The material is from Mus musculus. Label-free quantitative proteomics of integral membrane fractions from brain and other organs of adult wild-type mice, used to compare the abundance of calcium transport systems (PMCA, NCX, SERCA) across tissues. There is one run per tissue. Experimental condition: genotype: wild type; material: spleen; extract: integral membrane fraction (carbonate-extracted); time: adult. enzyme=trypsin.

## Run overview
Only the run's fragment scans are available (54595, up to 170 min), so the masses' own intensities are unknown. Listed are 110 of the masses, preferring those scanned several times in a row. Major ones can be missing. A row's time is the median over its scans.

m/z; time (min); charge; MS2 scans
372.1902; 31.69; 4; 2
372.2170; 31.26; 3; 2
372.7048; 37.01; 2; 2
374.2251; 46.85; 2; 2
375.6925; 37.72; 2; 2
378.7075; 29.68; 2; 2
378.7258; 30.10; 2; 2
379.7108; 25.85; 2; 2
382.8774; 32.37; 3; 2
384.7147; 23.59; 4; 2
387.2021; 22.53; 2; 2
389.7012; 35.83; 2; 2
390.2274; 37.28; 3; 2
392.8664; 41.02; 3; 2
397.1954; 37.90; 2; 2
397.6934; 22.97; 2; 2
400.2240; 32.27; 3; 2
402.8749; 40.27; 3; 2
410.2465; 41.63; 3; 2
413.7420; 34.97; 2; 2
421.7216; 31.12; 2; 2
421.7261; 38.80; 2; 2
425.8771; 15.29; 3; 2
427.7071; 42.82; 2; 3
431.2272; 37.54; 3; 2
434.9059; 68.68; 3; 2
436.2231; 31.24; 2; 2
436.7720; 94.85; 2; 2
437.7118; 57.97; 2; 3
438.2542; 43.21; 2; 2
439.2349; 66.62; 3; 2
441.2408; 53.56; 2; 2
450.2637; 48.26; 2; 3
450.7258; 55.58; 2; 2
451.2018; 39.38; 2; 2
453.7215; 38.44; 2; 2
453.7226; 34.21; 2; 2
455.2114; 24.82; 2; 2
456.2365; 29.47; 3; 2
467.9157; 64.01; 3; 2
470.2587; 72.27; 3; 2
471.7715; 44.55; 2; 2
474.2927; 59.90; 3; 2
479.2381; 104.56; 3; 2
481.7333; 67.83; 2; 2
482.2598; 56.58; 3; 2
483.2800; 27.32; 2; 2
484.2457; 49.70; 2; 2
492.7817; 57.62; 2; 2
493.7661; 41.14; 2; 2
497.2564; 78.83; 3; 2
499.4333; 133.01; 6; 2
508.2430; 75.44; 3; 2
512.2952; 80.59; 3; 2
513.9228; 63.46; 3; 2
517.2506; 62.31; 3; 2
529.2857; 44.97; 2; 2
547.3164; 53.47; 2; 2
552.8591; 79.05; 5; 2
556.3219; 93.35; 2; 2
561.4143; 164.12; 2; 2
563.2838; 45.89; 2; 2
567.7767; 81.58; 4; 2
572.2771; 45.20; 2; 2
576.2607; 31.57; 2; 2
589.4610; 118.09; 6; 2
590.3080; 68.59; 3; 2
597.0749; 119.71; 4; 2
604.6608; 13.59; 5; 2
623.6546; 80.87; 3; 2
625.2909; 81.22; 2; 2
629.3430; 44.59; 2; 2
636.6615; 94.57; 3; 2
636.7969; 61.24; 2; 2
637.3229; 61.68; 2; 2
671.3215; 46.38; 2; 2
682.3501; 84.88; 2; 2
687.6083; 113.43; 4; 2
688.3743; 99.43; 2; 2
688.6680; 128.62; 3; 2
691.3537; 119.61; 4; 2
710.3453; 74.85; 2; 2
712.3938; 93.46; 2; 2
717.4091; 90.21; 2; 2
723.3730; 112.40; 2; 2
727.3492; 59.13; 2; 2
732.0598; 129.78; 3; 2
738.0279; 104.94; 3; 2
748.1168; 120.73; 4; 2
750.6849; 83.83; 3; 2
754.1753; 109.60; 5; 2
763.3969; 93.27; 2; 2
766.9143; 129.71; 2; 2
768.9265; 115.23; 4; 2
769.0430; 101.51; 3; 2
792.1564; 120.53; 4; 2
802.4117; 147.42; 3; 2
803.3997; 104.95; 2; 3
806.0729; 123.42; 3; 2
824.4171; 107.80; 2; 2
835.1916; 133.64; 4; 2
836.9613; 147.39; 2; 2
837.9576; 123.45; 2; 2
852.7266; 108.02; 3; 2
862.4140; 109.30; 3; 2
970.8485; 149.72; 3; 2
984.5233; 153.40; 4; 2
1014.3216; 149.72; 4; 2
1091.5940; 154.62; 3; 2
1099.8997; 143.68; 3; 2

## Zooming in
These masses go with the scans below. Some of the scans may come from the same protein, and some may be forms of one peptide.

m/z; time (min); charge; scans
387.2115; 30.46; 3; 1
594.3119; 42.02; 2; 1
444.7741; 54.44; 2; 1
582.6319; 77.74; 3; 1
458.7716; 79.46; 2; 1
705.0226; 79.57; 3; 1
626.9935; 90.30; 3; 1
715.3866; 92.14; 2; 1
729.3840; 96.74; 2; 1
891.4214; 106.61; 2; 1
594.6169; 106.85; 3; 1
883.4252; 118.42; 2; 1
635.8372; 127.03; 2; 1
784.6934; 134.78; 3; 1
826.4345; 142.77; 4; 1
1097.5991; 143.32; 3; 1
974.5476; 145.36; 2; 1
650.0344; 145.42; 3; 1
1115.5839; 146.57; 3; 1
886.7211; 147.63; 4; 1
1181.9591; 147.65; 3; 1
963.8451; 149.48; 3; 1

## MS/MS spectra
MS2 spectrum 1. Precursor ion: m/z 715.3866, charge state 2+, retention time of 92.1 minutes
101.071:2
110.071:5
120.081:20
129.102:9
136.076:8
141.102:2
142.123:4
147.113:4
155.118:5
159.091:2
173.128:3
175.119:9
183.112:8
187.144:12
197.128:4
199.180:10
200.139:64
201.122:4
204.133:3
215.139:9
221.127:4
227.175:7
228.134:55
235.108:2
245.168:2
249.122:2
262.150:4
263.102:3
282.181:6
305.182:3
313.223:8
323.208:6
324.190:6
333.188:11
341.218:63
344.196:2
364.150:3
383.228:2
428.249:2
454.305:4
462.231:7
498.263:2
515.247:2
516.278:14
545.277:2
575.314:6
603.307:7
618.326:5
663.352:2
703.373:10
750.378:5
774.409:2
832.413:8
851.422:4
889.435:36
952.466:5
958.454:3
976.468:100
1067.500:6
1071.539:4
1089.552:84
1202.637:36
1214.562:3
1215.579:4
Candidate: NLLLSGEQLEASR [firm]
From: Sideroflexin-3 (Sfxn3, Q91V61)
Ion assignments: y9+ at 976.47; y10+ at 1089.55; a2+ at 200.14; b3+ at 341.22; b2+ at 228.13; y8+ at 889.44; y11+ at 1202.64; y3+ at 333.19; y6+ at 703.37; LL-CO internal at 199.18; y1+ at 175.12; y7+ at 832.41; LS-H2O internal at 183.11; a3+ at 313.22; y4+ at 462.23; LL internal at 227.18; b3-H2O+ at 323.21; y5+ at 575.31; b3-NH3+ at 324.19; y2+ at 262.15; LS internal at 201.12; y10-H2O+ at 1071.54; b4+ at 454.31; y9-H2O+ at 958.45; LS-CO internal at 173.13; y10++ at 545.28; immonium Q at 101.07
Looks chimeric with: LTFDTTFSPNTGK, charge 2, m/z 714.85; its peaks: y1+ at 147.11; y2+ at 204.13; b2+ at 215.14; y3+ at 305.18; y5+ at 516.28; y6+ at 603.31; y7+ at 750.38; y8+ at 851.42; y9+ at 952.47; y10+ at 1067.50; y11+ at 1214.56

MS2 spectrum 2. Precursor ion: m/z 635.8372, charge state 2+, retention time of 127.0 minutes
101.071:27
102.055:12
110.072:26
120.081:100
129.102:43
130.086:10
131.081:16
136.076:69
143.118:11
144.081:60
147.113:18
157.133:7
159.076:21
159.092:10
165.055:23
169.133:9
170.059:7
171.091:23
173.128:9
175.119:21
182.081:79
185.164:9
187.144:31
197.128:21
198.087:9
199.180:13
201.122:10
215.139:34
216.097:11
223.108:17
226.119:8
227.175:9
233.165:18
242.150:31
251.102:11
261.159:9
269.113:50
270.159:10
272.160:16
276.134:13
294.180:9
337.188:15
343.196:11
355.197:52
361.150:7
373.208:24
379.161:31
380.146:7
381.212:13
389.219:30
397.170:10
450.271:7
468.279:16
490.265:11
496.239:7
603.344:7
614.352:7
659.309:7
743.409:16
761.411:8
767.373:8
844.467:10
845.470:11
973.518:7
Candidate: SALTIQFIQSY [firm]
From: Ras-related protein R-Ras (Rras, P10833) (or a close relative)
Ion assignments: immonium F at 120.08; y1+ at 182.08; immonium Y at 136.08; b4-H2O+ at 355.20; y2+ at 269.11; LT internal at 215.14; LT-CO internal at 187.14; y3-H2O+ at 379.16; IQ internal at 242.15; IQF internal at 389.22; immonium Q at 101.07; b4+ at 373.21; b2+ at 159.08; LT-H2O internal at 197.13; FI-CO internal at 233.17; a2+ at 131.08; b3+ at 272.16; b7-H2O+ at 743.41; b5-H2O+ at 468.28; QF internal at 276.13; TIQF internal at 490.27; QS internal at 216.10; y2-H2O+ at 251.10; TIQ internal at 343.20; y3+ at 397.17; FI internal at 261.16; QS-H2O internal at 198.09; b7+ at 761.41; y6-H2O+ at 767.37; b6+ at 614.35; y3-NH3+ at 380.15

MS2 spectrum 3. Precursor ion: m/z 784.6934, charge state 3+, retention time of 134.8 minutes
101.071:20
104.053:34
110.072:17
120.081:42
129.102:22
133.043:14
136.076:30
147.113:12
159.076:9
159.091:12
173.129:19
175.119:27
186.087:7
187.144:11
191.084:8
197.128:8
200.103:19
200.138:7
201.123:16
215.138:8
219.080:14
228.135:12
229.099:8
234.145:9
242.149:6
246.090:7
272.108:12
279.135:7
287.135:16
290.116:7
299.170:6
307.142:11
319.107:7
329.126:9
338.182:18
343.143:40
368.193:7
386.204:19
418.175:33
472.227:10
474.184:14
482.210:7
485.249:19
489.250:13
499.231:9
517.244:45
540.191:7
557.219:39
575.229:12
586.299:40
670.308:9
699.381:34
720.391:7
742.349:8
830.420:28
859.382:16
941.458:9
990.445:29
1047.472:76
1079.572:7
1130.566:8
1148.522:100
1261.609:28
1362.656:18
Candidate: MSAQVPMNMTITGC(cam)MLTFYR [firm]
From: Sideroflexin-3 (Sfxn3, Q91V61)
Ion assignments: y9+ at 1148.52; y8+ at 1047.47; b5+ at 517.24; immonium F at 120.08; y4+ at 586.30; PMN internal at 343.14; immonium M at 104.05; y5+ at 699.38; b4+ at 418.18; immonium Y at 136.08; y7+ at 990.45; y10+ at 1261.61; y6+ at 830.42; y1+ at 175.12; immonium Q at 101.07; SAQV internal at 386.20; y3+ at 485.25; AQ internal at 200.10; y2+ at 338.18; y11+ at 1362.66; b8+ at 859.38; SAQ internal at 287.14; PMNM internal at 474.18; b2+ at 219.08; immonium C(cam) at 133.04; a5+ at 489.25; b3-H2O+ at 272.11; QV internal at 228.14; PMNMT internal at 575.23; TI-CO internal at 187.14; SA internal at 159.08; b5-H2O+ at 499.23; PM internal at 229.10; VP internal at 197.13; TI internal at 215.14; a2+ at 191.08; TGC(cam) internal at 319.11; MN internal at 246.09; QV-CO internal at 200.14; b3+ at 290.12; AQV internal at 299.17

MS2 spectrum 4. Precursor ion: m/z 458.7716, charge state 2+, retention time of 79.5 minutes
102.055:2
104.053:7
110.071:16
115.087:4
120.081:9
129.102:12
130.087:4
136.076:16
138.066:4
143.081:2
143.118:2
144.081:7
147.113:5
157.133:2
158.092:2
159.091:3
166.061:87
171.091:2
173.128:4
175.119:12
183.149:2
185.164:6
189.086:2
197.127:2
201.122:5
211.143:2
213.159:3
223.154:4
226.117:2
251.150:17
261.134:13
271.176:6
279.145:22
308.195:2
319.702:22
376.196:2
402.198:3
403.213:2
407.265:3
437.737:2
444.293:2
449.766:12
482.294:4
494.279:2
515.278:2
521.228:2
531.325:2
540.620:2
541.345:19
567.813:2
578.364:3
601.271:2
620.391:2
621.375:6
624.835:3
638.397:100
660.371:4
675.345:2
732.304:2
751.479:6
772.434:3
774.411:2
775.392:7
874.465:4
Candidate: (fo)-HLPPLVGR [good]
From: Sideroflexin-3 (Sfxn3, Q91V61)
Ion assignments: y6+ at 638.40; b1+ at 166.06; b2+ at 279.15; y6++ at 319.70; y5+ at 541.35; a2+ at 251.15; immonium H at 110.07; b2-H2O+ at 261.13; y1+ at 175.12; prec-H2O++ at 449.77; LV-CO internal at 185.16; y5++ at 271.18; y7+ at 751.48; y6-NH3+ at 621.38; a1+ at 138.07; PPLV internal at 407.27; LV internal at 213.16; LP internal at 211.14; y4+ at 444.29; LPP internal at 308.20; LP-CO internal at 183.15; y1-NH3+ at 158.09; b3+ at 376.20

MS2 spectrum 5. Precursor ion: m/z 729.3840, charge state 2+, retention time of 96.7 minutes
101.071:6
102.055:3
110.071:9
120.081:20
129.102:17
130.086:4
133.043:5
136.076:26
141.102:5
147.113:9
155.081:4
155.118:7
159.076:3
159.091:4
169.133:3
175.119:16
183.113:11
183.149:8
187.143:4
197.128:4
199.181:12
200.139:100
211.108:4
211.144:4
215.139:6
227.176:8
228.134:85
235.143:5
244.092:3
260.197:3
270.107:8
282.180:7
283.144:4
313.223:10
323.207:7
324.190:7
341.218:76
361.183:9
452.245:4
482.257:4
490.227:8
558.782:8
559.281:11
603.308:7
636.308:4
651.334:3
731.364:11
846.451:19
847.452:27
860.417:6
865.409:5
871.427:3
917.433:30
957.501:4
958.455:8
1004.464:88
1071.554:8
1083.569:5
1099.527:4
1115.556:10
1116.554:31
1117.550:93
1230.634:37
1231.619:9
Compared with scan 1, the neutral mass is about 27.99 Da heavier. The peaks in common include scan 1's b2+, b3+ and y1+. Shifted by that mass: scan 1's y3+ to 361.18, y4+ to 490.23, y5+ to 603.31, y6+ to 731.36, y7+ to 860.42.
Candidate: NLLLSGEQLEAS(fo)R [good]
From: Sideroflexin-3 (Sfxn3, Q91V61)
Ion assignments: a2+ at 200.14; y10+ at 1117.55; y9+ at 1004.46; b2+ at 228.13; b3+ at 341.22; y11+ at 1230.63; y8+ at 917.43; y1+ at 175.12; LL-CO internal at 199.18; y6+ at 731.36; y10++ at 559.28; a3+ at 313.22; y3+ at 361.18; LL internal at 227.18; y4+ at 490.23; b3-H2O+ at 323.21; y5+ at 603.31; b3-NH3+ at 324.19; y7+ at 860.42; immonium Q at 101.07; b2-NH3+ at 211.11; y10-H2O+ at 1099.53; immonium E at 102.06

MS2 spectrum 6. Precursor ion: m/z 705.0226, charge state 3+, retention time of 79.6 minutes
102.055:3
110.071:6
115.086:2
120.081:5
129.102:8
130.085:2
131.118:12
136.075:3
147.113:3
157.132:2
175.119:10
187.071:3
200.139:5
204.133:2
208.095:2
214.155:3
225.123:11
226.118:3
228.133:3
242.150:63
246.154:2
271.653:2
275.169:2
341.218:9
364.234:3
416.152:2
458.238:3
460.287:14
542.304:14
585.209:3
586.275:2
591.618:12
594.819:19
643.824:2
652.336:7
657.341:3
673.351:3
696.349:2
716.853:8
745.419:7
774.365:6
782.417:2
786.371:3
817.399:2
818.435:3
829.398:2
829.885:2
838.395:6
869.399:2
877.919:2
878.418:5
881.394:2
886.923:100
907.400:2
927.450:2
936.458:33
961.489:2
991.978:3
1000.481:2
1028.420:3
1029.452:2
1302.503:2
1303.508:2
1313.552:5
Candidate: IQVPQDEDARTDAVDSVVR [firm]
From: Staphylococcal nuclease domain-containing protein 1 (Snd1, Q78PY7)
Ion assignments: y16++ at 886.92; b2+ at 242.15; y17++ at 936.46; y11++ at 594.82; y4+ at 460.29; y16+++ at 591.62; b2-NH3+ at 225.12; y1+ at 175.12; b3+ at 341.22; y13++ at 716.85; y12++ at 652.34; y7+ at 745.42; y14++ at 774.37; y15++ at 838.40; QV-CO internal at 200.14; y16-NH3++ at 878.42; immonium E at 102.06; y18-NH3++ at 991.98; PQ internal at 226.12; DA internal at 187.07; QV internal at 228.13; a2+ at 214.16; y12-NH3++ at 643.82; y15-NH3++ at 829.89; y16-H2O++ at 877.92; y18++ at 1000.48; y17-H2O++ at 927.45; y9+ at 961.49; y15-H2O++ at 829.40

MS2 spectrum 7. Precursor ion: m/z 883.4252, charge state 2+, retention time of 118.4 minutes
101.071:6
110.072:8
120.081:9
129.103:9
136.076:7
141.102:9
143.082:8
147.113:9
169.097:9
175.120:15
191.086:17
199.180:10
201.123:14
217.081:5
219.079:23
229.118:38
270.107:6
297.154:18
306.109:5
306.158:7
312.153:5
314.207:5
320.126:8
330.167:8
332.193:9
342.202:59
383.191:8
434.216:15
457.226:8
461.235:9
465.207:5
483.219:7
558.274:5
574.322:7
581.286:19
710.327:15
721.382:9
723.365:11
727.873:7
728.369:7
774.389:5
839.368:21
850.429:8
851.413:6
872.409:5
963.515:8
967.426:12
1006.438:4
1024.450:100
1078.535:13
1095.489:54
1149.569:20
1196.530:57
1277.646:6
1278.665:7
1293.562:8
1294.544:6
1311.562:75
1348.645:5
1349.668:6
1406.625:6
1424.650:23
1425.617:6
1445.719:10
Candidate: LDILDTAGQEEFGAMR [firm]
From: Ras-related protein R-Ras (Rras, P10833) (or a close relative)
Ion assignments: y9+ at 1024.45; y12+ at 1311.56; b3+ at 342.20; y11+ at 1196.53; y10+ at 1095.49; b2+ at 229.12; y13+ at 1424.65; y7+ at 839.37; y5+ at 581.29; y4+ at 434.22; y1+ at 175.12; y6+ at 710.33; a2+ at 201.12; y8+ at 967.43; immonium F at 120.08; DILD internal at 457.23; y12-H2O+ at 1293.56; LDT internal at 330.17; y2+ at 306.16; y13-H2O+ at 1406.63; immonium Q at 101.07; y12-NH3+ at 1294.54; a3+ at 314.21; LDT-H2O internal at 312.15; DT internal at 217.08; y9-H2O+ at 1006.44

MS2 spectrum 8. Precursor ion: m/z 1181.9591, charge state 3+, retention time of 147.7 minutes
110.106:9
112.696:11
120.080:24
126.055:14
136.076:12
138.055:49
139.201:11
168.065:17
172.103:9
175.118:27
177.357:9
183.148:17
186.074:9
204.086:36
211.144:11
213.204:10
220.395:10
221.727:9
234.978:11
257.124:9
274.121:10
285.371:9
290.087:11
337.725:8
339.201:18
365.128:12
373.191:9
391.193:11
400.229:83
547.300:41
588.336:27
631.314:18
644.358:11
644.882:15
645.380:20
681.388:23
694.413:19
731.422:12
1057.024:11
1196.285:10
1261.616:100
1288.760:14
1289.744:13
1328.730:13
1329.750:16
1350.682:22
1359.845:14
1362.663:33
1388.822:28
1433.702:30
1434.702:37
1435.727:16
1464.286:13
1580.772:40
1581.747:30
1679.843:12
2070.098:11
Candidate: RPWLGAPLQVGLVGFC(cam)LVFATPLC(cam)C(cam)ALFPQR [good]
From: Sideroflexin-3 (Sfxn3, Q91V61)
Ion assignments: y10+ at 1261.62; y3+ at 400.23; y4+ at 547.30; y13+ at 1580.77; y12+ iso1 at 1434.70; y11+ at 1362.66; y12+ at 1433.70; y1+ at 175.12; b11++ at 588.34; immonium F at 120.08; b6+ at 681.39; b12++ iso1 at 645.38; b13++ at 694.41; PLQ internal at 339.20; y10++ at 631.31; PL-CO internal at 183.15; b12++ at 644.88; b12+ at 1288.76; y14+ at 1679.84; y6+ at 731.42; GFC(cam) internal at 365.13; PL internal at 211.14; C(cam)L internal at 274.12; C(cam)LV internal at 373.19

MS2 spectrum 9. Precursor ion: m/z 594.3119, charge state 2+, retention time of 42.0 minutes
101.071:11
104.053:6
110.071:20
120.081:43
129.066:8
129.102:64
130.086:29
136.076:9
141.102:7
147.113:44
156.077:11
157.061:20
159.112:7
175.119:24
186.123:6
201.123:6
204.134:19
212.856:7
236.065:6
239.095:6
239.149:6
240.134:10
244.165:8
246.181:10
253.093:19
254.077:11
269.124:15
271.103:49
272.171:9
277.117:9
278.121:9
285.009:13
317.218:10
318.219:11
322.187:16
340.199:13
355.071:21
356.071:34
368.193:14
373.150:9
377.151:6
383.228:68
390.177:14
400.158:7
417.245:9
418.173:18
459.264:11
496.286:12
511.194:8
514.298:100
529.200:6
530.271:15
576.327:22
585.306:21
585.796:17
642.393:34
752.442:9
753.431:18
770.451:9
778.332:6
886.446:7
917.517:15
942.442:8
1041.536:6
Candidate: (fo)-QNFQKPGNVK [good]
From: MICOS complex subunit Mic26 (Apoo, Q9DCZ4)
Ion assignments: y5+ at 514.30; y1-H2O+ at 129.10; b2+ at 271.10; y1+ at 147.11; immonium F at 120.08; y6+ at 642.39; y1-NH3+ at 130.09; prec-H2O++ at 585.31; b1+ at 157.06; b2-H2O+ at 253.09; y7-NH3+ at 753.43; b3+ at 418.17; prec-NH3++ at 585.80; y8+ at 917.52; PGN internal at 269.12; PGNV internal at 368.19; a3+ at 390.18; immonium Q at 101.07; b2-NH3+ at 254.08; y8++ at 459.26; y2+ at 246.18; y4+ at 417.25; y7+ at 770.45; a1+ at 129.07; b8+ at 942.44; b3-H2O+ at 400.16; b4-NH3+ at 529.20

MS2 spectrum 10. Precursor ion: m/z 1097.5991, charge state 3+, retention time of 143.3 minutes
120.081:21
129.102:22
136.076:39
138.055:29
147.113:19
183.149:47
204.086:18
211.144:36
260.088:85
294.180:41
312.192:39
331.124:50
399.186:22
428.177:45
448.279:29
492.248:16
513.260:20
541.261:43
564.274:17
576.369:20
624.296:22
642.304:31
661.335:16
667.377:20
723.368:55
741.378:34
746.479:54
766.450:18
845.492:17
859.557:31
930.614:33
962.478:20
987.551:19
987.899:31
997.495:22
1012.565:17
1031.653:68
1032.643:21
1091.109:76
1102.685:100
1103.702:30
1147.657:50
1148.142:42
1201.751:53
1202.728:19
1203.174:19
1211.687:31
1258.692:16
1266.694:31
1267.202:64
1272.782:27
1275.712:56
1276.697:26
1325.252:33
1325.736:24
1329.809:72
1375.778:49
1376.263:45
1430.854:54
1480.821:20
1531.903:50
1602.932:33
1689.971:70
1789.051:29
Candidate: SGDAPITVQQLGTAYVSATTGAVATALGLKSLTK [firm]
From: Sideroflexin-3 (Sfxn3, Q91V61)
Ion assignments: y11+ at 1102.69; b3+ at 260.09; y23++ at 1091.11; y14+ at 1329.81; y18+ at 1689.97; y10+ at 1031.65; y26-NH3++ at 1267.20; y26++ at 1275.71; b8-H2O+ at 723.37; y7+ at 746.48; y15+ at 1430.85; y12+ at 1201.75; y16+ at 1531.90; b4+ at 331.12; y24++ at 1147.66; y28++ at 1375.78; PI-CO internal at 183.15; b5+ at 428.18; b6+ at 541.26; PIT-H2O internal at 294.18; PIT internal at 312.19; immonium Y at 136.08; PI internal at 211.14; b8+ at 741.38; y9+ at 930.61; y27++ at 1325.25; y17+ at 1602.93; y26-H2O++ at 1266.69; y8+ at 859.56; b7+ at 642.30; y25++ at 1211.69; y4+ at 448.28; y19+ at 1789.05; y13+ at 1272.78; b10+ at 997.50; b7-H2O+ at 624.30; y1-H2O+ at 129.10; y5+ at 576.37; y30++ at 1480.82; PITVQQ internal at 667.38; y1+ at 147.11; y25-NH3++ at 1203.17; y16++ at 766.45; y18++ at 845.49

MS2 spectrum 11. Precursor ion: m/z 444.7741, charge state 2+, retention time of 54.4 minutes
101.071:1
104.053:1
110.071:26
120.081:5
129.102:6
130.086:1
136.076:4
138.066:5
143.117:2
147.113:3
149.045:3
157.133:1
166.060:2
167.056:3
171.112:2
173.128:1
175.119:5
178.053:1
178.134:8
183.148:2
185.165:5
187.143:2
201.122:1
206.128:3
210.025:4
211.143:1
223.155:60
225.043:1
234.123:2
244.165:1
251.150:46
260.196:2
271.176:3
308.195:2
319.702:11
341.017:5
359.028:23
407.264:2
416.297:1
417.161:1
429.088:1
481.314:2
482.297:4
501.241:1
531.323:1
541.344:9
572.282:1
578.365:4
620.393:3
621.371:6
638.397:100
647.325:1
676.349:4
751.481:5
Compared with scan 4, the neutral mass is about 28.00 Da lighter. Recurring here: scan 4's y1+, y5+, y5++, y6+, y6++ and y7+. Moved by the same mass: scan 4's b2+ to 251.15.
Candidate: HLPPLVGR [firm]
From: Sideroflexin-3 (Sfxn3, Q91V61)
Ion assignments: y6+ at 638.40; a2+ at 223.16; b2+ at 251.15; immonium H at 110.07; y6++ at 319.70; y5+ at 541.34; y6-NH3+ at 621.37; y1+ at 175.12; y7+ at 751.48; y5++ at 271.18; PPLV internal at 407.26; LP-CO internal at 183.15; LPP internal at 308.20; LP internal at 211.14

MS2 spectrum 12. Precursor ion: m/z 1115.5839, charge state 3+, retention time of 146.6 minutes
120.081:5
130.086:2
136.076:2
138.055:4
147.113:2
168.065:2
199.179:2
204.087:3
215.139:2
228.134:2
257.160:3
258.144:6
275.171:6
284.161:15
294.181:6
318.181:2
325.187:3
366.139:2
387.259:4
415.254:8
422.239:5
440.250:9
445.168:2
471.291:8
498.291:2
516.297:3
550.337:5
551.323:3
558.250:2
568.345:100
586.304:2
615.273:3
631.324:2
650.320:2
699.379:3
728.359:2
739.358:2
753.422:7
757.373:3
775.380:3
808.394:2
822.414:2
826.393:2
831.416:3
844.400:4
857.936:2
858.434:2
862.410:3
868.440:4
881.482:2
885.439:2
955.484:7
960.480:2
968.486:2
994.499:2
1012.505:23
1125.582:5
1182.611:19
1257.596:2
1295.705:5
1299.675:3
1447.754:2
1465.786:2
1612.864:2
Candidate: STLITDGSSPINLFNTAFGLLGLGSDGQPPVQK [firm]
From: Major vault protein (Mvp, Q9EQK5)
Ion assignments: y5+ at 568.35; y10+ at 1012.51; y12+ at 1182.61; b3-H2O+ at 284.16; y4+ at 471.29; b4+ at 415.25; y9+ at 955.48; y7+ at 753.42; y2+ at 275.17; y2-NH3+ at 258.14; PPV internal at 294.18; y11+ at 1125.58; y13+ at 1295.71; QPPV internal at 422.24; immonium F at 120.08; a4+ at 387.26; b9-H2O+ at 844.40; y8+ at 868.44; y2-H2O+ at 257.16; y5-NH3+ at 551.32; PIN internal at 325.19; b8-H2O+ at 757.37; b9+ at 862.41; b13+ at 1299.68; PINLFN internal at 699.38; b8+ at 775.38; b5+ at 516.30; IN internal at 228.13; y15+ at 1465.79; y1-NH3+ at 130.09; y1+ at 147.11; b5-H2O+ at 498.29; FGL internal at 318.18; TL internal at 215.14; b6+ at 631.32; y16+ at 1612.86; y10-H2O+ at 994.50

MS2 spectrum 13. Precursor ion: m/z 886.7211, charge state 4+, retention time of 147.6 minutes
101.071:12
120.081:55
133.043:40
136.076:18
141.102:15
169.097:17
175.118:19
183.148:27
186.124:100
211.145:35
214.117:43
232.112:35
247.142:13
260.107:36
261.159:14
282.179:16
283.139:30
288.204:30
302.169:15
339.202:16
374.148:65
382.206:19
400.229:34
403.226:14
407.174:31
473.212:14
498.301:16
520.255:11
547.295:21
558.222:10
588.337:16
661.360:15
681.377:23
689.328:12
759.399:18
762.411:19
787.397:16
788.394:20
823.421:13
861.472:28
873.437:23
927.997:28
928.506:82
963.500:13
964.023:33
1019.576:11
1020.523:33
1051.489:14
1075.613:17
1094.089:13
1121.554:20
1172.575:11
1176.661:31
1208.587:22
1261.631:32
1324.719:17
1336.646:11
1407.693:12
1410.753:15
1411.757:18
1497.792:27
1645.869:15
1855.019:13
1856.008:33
Same neutral mass as scan 8, in a different charge state and at about the same time. Recurring here: scan 8's b6+, b11++, y1+, y3+, y4+ and y10+.
Candidate: RPWLGAPLQVGLVGFC(cam)LVFATPLC(cam)C(cam)ALFPQR [good]
From: Sideroflexin-3 (Sfxn3, Q91V61)
Ion assignments: immonium F at 120.08; immonium C(cam) at 133.04; y3+ at 400.23; y10+ at 1261.63; b6+ at 681.38; y4+ at 547.30; y1+ at 175.12; b11++ at 588.34; y29++ at 1645.87; y8+ at 1051.49; immonium Q at 101.07; b9+ at 1019.58
Looks chimeric with: NVC(cam)VFLAPLFSSFTTIVTYHLTK, charge 3, m/z 886.80; its peaks: b2+ at 214.12; b3+ at 374.15; y4+ at 498.30; y6+ at 762.41; y9+ at 1075.61; y10+ at 1176.66; y12+ at 1410.75; y13+ at 1497.79

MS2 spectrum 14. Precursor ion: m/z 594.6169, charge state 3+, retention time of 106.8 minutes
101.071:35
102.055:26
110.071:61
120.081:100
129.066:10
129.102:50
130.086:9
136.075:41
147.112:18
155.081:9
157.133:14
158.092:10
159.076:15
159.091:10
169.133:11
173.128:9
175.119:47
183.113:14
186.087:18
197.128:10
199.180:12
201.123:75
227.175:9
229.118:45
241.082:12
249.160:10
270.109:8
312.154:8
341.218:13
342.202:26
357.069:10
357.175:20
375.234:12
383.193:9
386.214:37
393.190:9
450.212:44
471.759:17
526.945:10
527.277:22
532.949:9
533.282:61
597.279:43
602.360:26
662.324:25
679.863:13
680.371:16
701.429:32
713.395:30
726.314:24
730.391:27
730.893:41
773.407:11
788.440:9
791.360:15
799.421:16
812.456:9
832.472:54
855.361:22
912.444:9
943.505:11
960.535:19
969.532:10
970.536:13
Relative to scan 7, the neutral mass is about 15.99 Da heavier. Recurring here: that scan's b2+, b3+ and y1+. Shifted by that mass: that scan's y4+ to 450.21, y5+ to 597.28, y6+ to 726.31, y7+ to 855.36.
Candidate: LDILDTAGQEEFGAM(ox)R [firm]
From: Ras-related protein R-Ras (Rras, P10833) (or a close relative)
Ion assignments: immonium F at 120.08; a2+ at 201.12; y5-CH4SO+ at 533.28; y1+ at 175.12; b2+ at 229.12; y4+ at 450.21; y5+ at 597.28; immonium Q at 101.07; immonium E at 102.06; b3+ at 342.20; y6-CH4SO+ at 662.32; y6+ at 726.31; y7+ at 855.36; b8+ at 799.42; y7-CH4SO+ at 791.36; y1-NH3+ at 158.09; y3+ at 393.19
Looks chimeric with: RTGAIVDVPVGEELLGR, charge 3, m/z 594.34; its peaks: b4+ at 386.21; b7+ at 713.40; b8+ at 812.46; y9+ at 969.53

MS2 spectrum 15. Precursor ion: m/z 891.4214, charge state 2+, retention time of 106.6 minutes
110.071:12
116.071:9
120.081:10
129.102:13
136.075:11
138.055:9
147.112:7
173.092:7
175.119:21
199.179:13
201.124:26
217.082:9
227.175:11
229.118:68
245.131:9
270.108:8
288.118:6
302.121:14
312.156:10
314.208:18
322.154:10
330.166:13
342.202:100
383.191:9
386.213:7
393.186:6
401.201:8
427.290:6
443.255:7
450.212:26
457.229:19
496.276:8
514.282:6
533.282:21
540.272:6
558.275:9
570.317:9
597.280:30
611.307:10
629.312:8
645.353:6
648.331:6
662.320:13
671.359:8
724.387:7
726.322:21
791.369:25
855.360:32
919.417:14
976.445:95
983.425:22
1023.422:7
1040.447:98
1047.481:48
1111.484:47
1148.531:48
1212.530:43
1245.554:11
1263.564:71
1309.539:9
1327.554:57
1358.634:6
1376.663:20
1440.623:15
The same neutral mass as scan 14, at another charge and at about the same time. The peaks in common include scan 14's b2+, b3+, y1+, y3+, y4+, y5+, y6+ and y7+.
Candidate: LDILDTAGQEEFGAM(ox)R [firm]
From: Ras-related protein R-Ras (Rras, P10833) (or a close relative)
Ion assignments: b3+ at 342.20; y9+ at 1040.45; y9-CH4SO+ at 976.45; y12-CH4SO+ at 1263.56; b2+ at 229.12; y12+ at 1327.55; y10-CH4SO+ at 1047.48; y11-CH4SO+ at 1148.53; y10+ at 1111.48; y11+ at 1212.53; y7+ at 855.36; y5+ at 597.28; a2+ at 201.12; y4+ at 450.21; y7-CH4SO+ at 791.37; y8+ at 983.43; y5-CH4SO+ at 533.28; y6+ at 726.32; y1+ at 175.12; DILD internal at 457.23; a3+ at 314.21; y6-CH4SO+ at 662.32; IL-CO internal at 199.18; LDT internal at 330.17; IL internal at 227.18; y2+ at 322.15; immonium F at 120.08; LDT-H2O internal at 312.16; DT internal at 217.08; y12-H2O+ at 1309.54; b5+ at 570.32; b6+ at 671.36; DTA-H2O internal at 270.11; LDTA internal at 401.20; b7-H2O+ at 724.39; y9-NH3+ at 1023.42; TA internal at 173.09; y4-CH4SO+ at 386.21; DTA internal at 288.12; y3+ at 393.19

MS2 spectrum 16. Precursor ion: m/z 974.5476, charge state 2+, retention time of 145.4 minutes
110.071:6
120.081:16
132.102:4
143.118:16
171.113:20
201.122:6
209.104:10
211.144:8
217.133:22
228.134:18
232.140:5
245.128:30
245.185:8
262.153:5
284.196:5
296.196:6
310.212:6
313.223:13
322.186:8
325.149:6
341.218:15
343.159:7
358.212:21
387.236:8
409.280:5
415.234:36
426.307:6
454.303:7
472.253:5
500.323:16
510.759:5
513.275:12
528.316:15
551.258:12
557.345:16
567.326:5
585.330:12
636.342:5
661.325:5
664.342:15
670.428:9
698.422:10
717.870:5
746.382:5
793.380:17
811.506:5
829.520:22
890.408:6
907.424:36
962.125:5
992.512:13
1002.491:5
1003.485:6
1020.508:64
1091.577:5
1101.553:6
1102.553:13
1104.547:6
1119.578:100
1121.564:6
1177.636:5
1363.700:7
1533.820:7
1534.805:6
Candidate: AHLNDLENIVPFLGIGLL [firm]
From: Microsomal glutathione S-transferase 1 (Mgst1, Q91VS7)
Ion assignments: b10+ at 1119.58; b9+ at 1020.51; PFLG internal at 415.23; b8+ at 907.42; PF internal at 245.13; PF-CO internal at 217.13; y8+ at 829.52; PFL internal at 358.21; LG internal at 171.11; LN internal at 228.13; b7+ at 793.38; LG-CO internal at 143.12; immonium F at 120.08; PFLGI internal at 528.32; LGIG internal at 341.22; b6+ at 664.34; a9+ at 992.51; b10-NH3+ at 1102.55; b5+ at 551.26; b2+ at 209.10; y2+ at 245.19; b3+ at 322.19; b12+ at 1363.70; b14+ at 1533.82; LND internal at 343.16; b9-NH3+ at 1003.49; IVP internal at 310.21; immonium H at 110.07; b8-NH3+ at 890.41; a10+ at 1091.58; y3-H2O+ at 284.20; a6+ at 636.34; b9++ at 510.76; b9-H2O+ at 1002.49; y1+ at 132.10

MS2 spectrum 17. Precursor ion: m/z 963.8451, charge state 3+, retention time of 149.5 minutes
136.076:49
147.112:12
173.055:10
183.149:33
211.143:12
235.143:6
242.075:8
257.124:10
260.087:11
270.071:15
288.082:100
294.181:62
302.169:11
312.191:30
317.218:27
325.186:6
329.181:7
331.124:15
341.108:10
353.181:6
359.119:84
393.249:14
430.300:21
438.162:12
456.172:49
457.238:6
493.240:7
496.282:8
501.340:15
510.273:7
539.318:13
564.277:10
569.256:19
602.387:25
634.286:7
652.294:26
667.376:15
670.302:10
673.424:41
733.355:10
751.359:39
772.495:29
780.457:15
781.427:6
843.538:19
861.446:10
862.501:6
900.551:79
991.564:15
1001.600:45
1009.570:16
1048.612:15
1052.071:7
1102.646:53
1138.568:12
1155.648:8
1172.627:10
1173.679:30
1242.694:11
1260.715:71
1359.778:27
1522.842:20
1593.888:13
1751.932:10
Candidate: (fo)-SGDAPITVQQLGTAYVSATTGAVATALGLK [fair]; or S(fo)GDAPITVQQLGTAYVSATTGAVATALGLK [speculative]
Same sequence; the site is what is uncertain.
From: Sideroflexin-3 (Sfxn3, Q91V61)
Ion assignments (best match): b3+ at 288.08; b4+ at 359.12; y10+ at 900.55; y14+ at 1260.72; PIT-H2O internal at 294.18; y12+ at 1102.65; b5+ at 456.17; immonium Y at 136.08; y11+ at 1001.60; y7+ at 673.42; b8-H2O+ at 751.36; PI-CO internal at 183.15; PIT internal at 312.19; y13+ at 1173.68; y8+ at 772.50; y15+ at 1359.78; y3+ at 317.22; b7-H2O+ at 652.29; y6+ at 602.39; y4+ at 430.30; y16+ at 1522.84; b6+ at 569.26; y9+ at 843.54; b3-H2O+ at 270.07; a4+ at 331.12; PITVQQ internal at 667.38; y5+ at 501.34; y17+ at 1593.89; PITVQ internal at 539.32; PI internal at 211.14; b5-H2O+ at 438.16; b11+ at 1138.57; y1+ at 147.11; a3+ at 260.09; y14-H2O+ at 1242.69; QQ internal at 257.12; b2+ at 173.06; b7+ at 670.30; b4-H2O+ at 341.11; y19+ at 1751.93; y22-H2O++ at 1052.07; TVQ internal at 329.18; TVQQ internal at 457.24

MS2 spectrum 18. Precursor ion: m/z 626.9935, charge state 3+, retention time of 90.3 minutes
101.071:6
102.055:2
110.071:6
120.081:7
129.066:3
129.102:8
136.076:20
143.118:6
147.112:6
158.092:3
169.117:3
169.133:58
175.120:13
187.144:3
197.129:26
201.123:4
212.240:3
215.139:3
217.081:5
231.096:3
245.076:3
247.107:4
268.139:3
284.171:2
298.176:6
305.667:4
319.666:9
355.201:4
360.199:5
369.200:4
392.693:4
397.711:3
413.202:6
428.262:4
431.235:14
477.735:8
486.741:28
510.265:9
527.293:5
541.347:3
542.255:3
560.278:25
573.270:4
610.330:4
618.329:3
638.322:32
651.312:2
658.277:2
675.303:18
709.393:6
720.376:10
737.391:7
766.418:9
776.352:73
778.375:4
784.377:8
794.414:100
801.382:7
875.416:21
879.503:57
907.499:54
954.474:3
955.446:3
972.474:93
Candidate: (pyro)-QRELQVGIPVTDEAGQR [firm]
From: Sideroflexin-3 (Sfxn3, Q91V61)
Ion assignments: b7+ at 794.41; y9+ at 972.47; y7+ at 776.35; PV-CO internal at 169.13; a8+ at 879.50; b8+ at 907.50; b5+ at 638.32; y9++ at 486.74; PV internal at 197.13; y5+ at 560.28; y8+ at 875.42; y6+ at 675.30; y4+ at 431.24; y1+ at 175.12; b4+ at 510.27; b5++ at 319.67; a7+ at 766.42; y9-H2O++ at 477.74; b6+ at 737.39; a6+ at 709.39; immonium Q at 101.07; PVTD internal at 413.20; PVT internal at 298.18; TD internal at 217.08; RELQ internal at 527.29; y3+ at 360.20; b6++ at 369.20; a5+ at 610.33; VT internal at 201.12; y9-NH3+ at 955.45; b7++ at 397.71; DE internal at 245.08; b2+ at 268.14; AG internal at 129.07; y1-NH3+ at 158.09; immonium E at 102.06; y6-NH3+ at 658.28

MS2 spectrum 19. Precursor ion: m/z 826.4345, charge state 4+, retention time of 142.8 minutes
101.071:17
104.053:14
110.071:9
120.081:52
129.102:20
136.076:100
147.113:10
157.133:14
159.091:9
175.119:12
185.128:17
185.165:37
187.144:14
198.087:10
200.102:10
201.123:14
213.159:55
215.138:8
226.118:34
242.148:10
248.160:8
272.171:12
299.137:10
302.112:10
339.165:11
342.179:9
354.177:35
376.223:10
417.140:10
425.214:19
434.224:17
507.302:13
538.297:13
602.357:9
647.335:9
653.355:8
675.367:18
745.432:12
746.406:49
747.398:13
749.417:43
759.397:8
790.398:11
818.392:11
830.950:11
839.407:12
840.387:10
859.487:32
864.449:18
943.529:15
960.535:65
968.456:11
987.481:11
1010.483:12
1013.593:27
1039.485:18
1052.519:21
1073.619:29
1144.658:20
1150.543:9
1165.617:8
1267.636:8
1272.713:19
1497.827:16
Candidate: LVYPPFFMGLGASVYYPQQAITIAQITGEK [firm]
From: MICOS complex subunit Mic26 (Apoo, Q9DCZ4)
Ion assignments: immonium Y at 136.08; y9+ at 960.54; b2+ at 213.16; immonium F at 120.08; y7+ at 746.41; y14++ at 749.42; a2+ at 185.17; PQQ internal at 354.18; PQ internal at 226.12; y8+ at 859.49; y10+ at 1073.62; b9+ at 1052.52; y11+ at 1144.66; y1-H2O+ at 129.10; PQQA internal at 425.21; y12+ at 1272.71; y6+ at 675.37; immonium Q at 101.07; y4+ at 434.22; AI internal at 185.13; y14+ at 1497.83; AI-CO internal at 157.13; immonium M at 104.05; IT-CO internal at 187.14; PQQAI internal at 538.30; y15++ at 830.95; QA internal at 200.10; y1+ at 147.11; QI internal at 242.15; b3+ at 376.22; PPF internal at 342.18; IT internal at 215.14; b10+ at 1165.62

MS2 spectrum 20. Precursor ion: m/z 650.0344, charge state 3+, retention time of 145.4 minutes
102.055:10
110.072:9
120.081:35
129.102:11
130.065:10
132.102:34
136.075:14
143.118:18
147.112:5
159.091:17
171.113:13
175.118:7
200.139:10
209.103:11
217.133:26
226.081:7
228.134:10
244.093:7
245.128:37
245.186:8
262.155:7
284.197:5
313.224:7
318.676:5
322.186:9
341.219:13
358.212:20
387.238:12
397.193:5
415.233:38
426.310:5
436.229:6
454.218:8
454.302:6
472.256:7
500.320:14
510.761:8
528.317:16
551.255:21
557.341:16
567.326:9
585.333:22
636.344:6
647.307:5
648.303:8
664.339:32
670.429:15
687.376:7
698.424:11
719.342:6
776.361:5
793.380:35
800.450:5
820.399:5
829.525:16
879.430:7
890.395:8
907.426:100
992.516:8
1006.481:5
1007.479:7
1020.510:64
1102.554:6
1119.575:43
The same neutral mass as scan 16, in a different charge state and at about the same time. Recurring here: scan 16's b7+, b8+, b9+, b9++, b10+, y1+, y2+ and y8+.
Candidate: AHLNDLENIVPFLGIGLL [firm]
From: Microsomal glutathione S-transferase 1 (Mgst1, Q91VS7)
Ion assignments: b8+ at 907.43; b9+ at 1020.51; b10+ at 1119.58; PFLG internal at 415.23; PF internal at 245.13; b7+ at 793.38; immonium F at 120.08; y1+ at 132.10; b6+ at 664.34; PF-CO internal at 217.13; b5+ at 551.26; PFL internal at 358.21; LG-CO internal at 143.12; PFLGI internal at 528.32; y8+ at 829.53; LGIG internal at 341.22; LG internal at 171.11; b2+ at 209.10; LN internal at 228.13; immonium E at 102.06; LN-CO internal at 200.14; b3+ at 322.19; immonium H at 110.07; b9++ at 510.76; b8-NH3+ at 890.40; y2+ at 245.19; b8++ at 454.22; a9+ at 992.52; a8+ at 879.43; EN internal at 244.09; EN-H2O internal at 226.08; b10-NH3+ at 1102.55; b4+ at 436.23; a6+ at 636.34; b7++ at 397.19; y3-H2O+ at 284.20; b6-NH3+ at 647.31; b7-NH3+ at 776.36

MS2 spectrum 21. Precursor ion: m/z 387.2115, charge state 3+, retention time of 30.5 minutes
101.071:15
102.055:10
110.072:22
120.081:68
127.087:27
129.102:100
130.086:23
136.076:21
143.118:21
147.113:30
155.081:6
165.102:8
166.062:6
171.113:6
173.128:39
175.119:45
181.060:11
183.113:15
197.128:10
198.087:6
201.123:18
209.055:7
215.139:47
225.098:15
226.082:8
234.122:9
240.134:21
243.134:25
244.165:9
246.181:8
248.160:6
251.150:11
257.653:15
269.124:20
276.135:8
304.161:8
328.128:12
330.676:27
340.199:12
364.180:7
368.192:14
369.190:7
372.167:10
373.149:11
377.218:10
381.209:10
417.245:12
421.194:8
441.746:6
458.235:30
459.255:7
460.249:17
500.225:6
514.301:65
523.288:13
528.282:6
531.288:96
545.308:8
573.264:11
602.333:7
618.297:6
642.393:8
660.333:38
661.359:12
Against scan 9, this peptide measures about 28.00 Da lighter. Shared peaks include scan 9's y1+, y2+, y4+, y5+ and y6+.
Candidate: QNFQKPGNVK [firm]
From: MICOS complex subunit Mic26 (Apoo, Q9DCZ4)
Ion assignments: y1-H2O+ at 129.10; immonium F at 120.08; y5+ at 514.30; y1+ at 147.11; y1-NH3+ at 130.09; PGN internal at 269.12; b2-H2O+ at 225.10; y5++ at 257.65; a1+ at 101.07; PGNV internal at 368.19; y4+ at 417.25; b3-NH3+ at 373.15; b3-H2O+ at 372.17; prec-H2O+++ at 381.21; y7-NH3++ at 377.22; b2-NH3+ at 226.08; y6+ at 642.39; y2+ at 246.18; b4-H2O+ at 500.23

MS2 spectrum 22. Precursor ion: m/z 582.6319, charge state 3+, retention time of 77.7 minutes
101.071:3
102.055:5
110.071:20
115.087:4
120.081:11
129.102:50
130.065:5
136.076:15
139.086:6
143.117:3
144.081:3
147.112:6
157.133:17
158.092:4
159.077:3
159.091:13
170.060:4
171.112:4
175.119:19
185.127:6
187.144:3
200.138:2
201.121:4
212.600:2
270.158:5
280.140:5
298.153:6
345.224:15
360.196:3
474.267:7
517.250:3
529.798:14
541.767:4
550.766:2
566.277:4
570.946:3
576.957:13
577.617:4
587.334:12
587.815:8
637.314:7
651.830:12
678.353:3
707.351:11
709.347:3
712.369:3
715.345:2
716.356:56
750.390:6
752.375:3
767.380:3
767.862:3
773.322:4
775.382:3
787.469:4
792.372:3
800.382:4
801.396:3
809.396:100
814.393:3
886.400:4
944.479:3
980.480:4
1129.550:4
Candidate: KWEEDRDTVIEGLR [firm]
From: 1-acyl-sn-glycerol-3-phosphate acyltransferase gamma (Agpat3, Q9D517)
Ion assignments: y13++ at 809.40; y12++ at 716.36; y1+ at 175.12; y3+ at 345.22; y9++ at 529.80; prec-NH3+++ at 576.96; immonium W at 159.09; y11++ at 651.83; y12-H2O++ at 707.35; y4+ at 474.27; b2-NH3+ at 298.15; immonium E at 102.06; b2++ at 158.09; y7+ at 787.47; TV internal at 201.12; GL internal at 171.11; GL-CO internal at 143.12

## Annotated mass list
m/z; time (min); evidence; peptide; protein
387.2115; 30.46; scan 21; QNFQKPGNVK; Apoo
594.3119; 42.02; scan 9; (fo)-QNFQKPGNVK; Apoo
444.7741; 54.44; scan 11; HLPPLVGR; Sfxn3
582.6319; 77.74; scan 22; KWEEDRDTVIEGLR; Agpat3
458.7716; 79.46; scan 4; (fo)-HLPPLVGR; Sfxn3
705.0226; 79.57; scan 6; IQVPQDEDARTDAVDSVVR; Snd1
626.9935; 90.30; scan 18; (pyro)-QRELQVGIPVTDEAGQR; Sfxn3
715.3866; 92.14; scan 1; NLLLSGEQLEASR; Sfxn3
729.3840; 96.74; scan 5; NLLLSGEQLEAS(fo)R; Sfxn3
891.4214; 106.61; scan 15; LDILDTAGQEEFGAM(ox)R; Rras (or a close relative)
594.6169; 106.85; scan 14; LDILDTAGQEEFGAM(ox)R; Rras (or a close relative)
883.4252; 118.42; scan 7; LDILDTAGQEEFGAMR; Rras (or a close relative)
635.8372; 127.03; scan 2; SALTIQFIQSY; Rras (or a close relative)
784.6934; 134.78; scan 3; MSAQVPMNMTITGC(cam)MLTFYR; Sfxn3
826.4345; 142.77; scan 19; LVYPPFFMGLGASVYYPQQAITIAQITGEK; Apoo
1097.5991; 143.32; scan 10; SGDAPITVQQLGTAYVSATTGAVATALGLKSLTK; Sfxn3
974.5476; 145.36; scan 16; AHLNDLENIVPFLGIGLL; Mgst1
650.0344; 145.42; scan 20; AHLNDLENIVPFLGIGLL; Mgst1
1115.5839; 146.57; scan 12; STLITDGSSPINLFNTAFGLLGLGSDGQPPVQK; Mvp
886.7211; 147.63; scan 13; RPWLGAPLQVGLVGFC(cam)LVFATPLC(cam)C(cam)ALFPQR; Sfxn3
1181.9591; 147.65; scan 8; RPWLGAPLQVGLVGFC(cam)LVFATPLC(cam)C(cam)ALFPQR; Sfxn3
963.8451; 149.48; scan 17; (fo)-SGDAPITVQQLGTAYVSATTGAVATALGLK (site uncertain); Sfxn3

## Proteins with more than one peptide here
- Scans 1, 3, 4, 5, 8, 10, 11, 13, 17 and 18: 7 peptides of Sideroflexin-3 (Sfxn3, Q91V61). These scans cover residues 35-47, 92-111, 136-177, 197-213 and 259-289 of its 321 residues.
- Scans 2, 7, 14 and 15: 2 peptides of Ras-related protein R-Ras (Rras, P10833). These scans cover residues 43-53 and 79-94 of its 218 residues. Each could also come from a close relative.
- Scans 9, 19 and 21: 2 peptides of MICOS complex subunit Mic26 (Apoo, Q9DCZ4). These scans cover residues 136-165 and 183-192 of its 198 residues.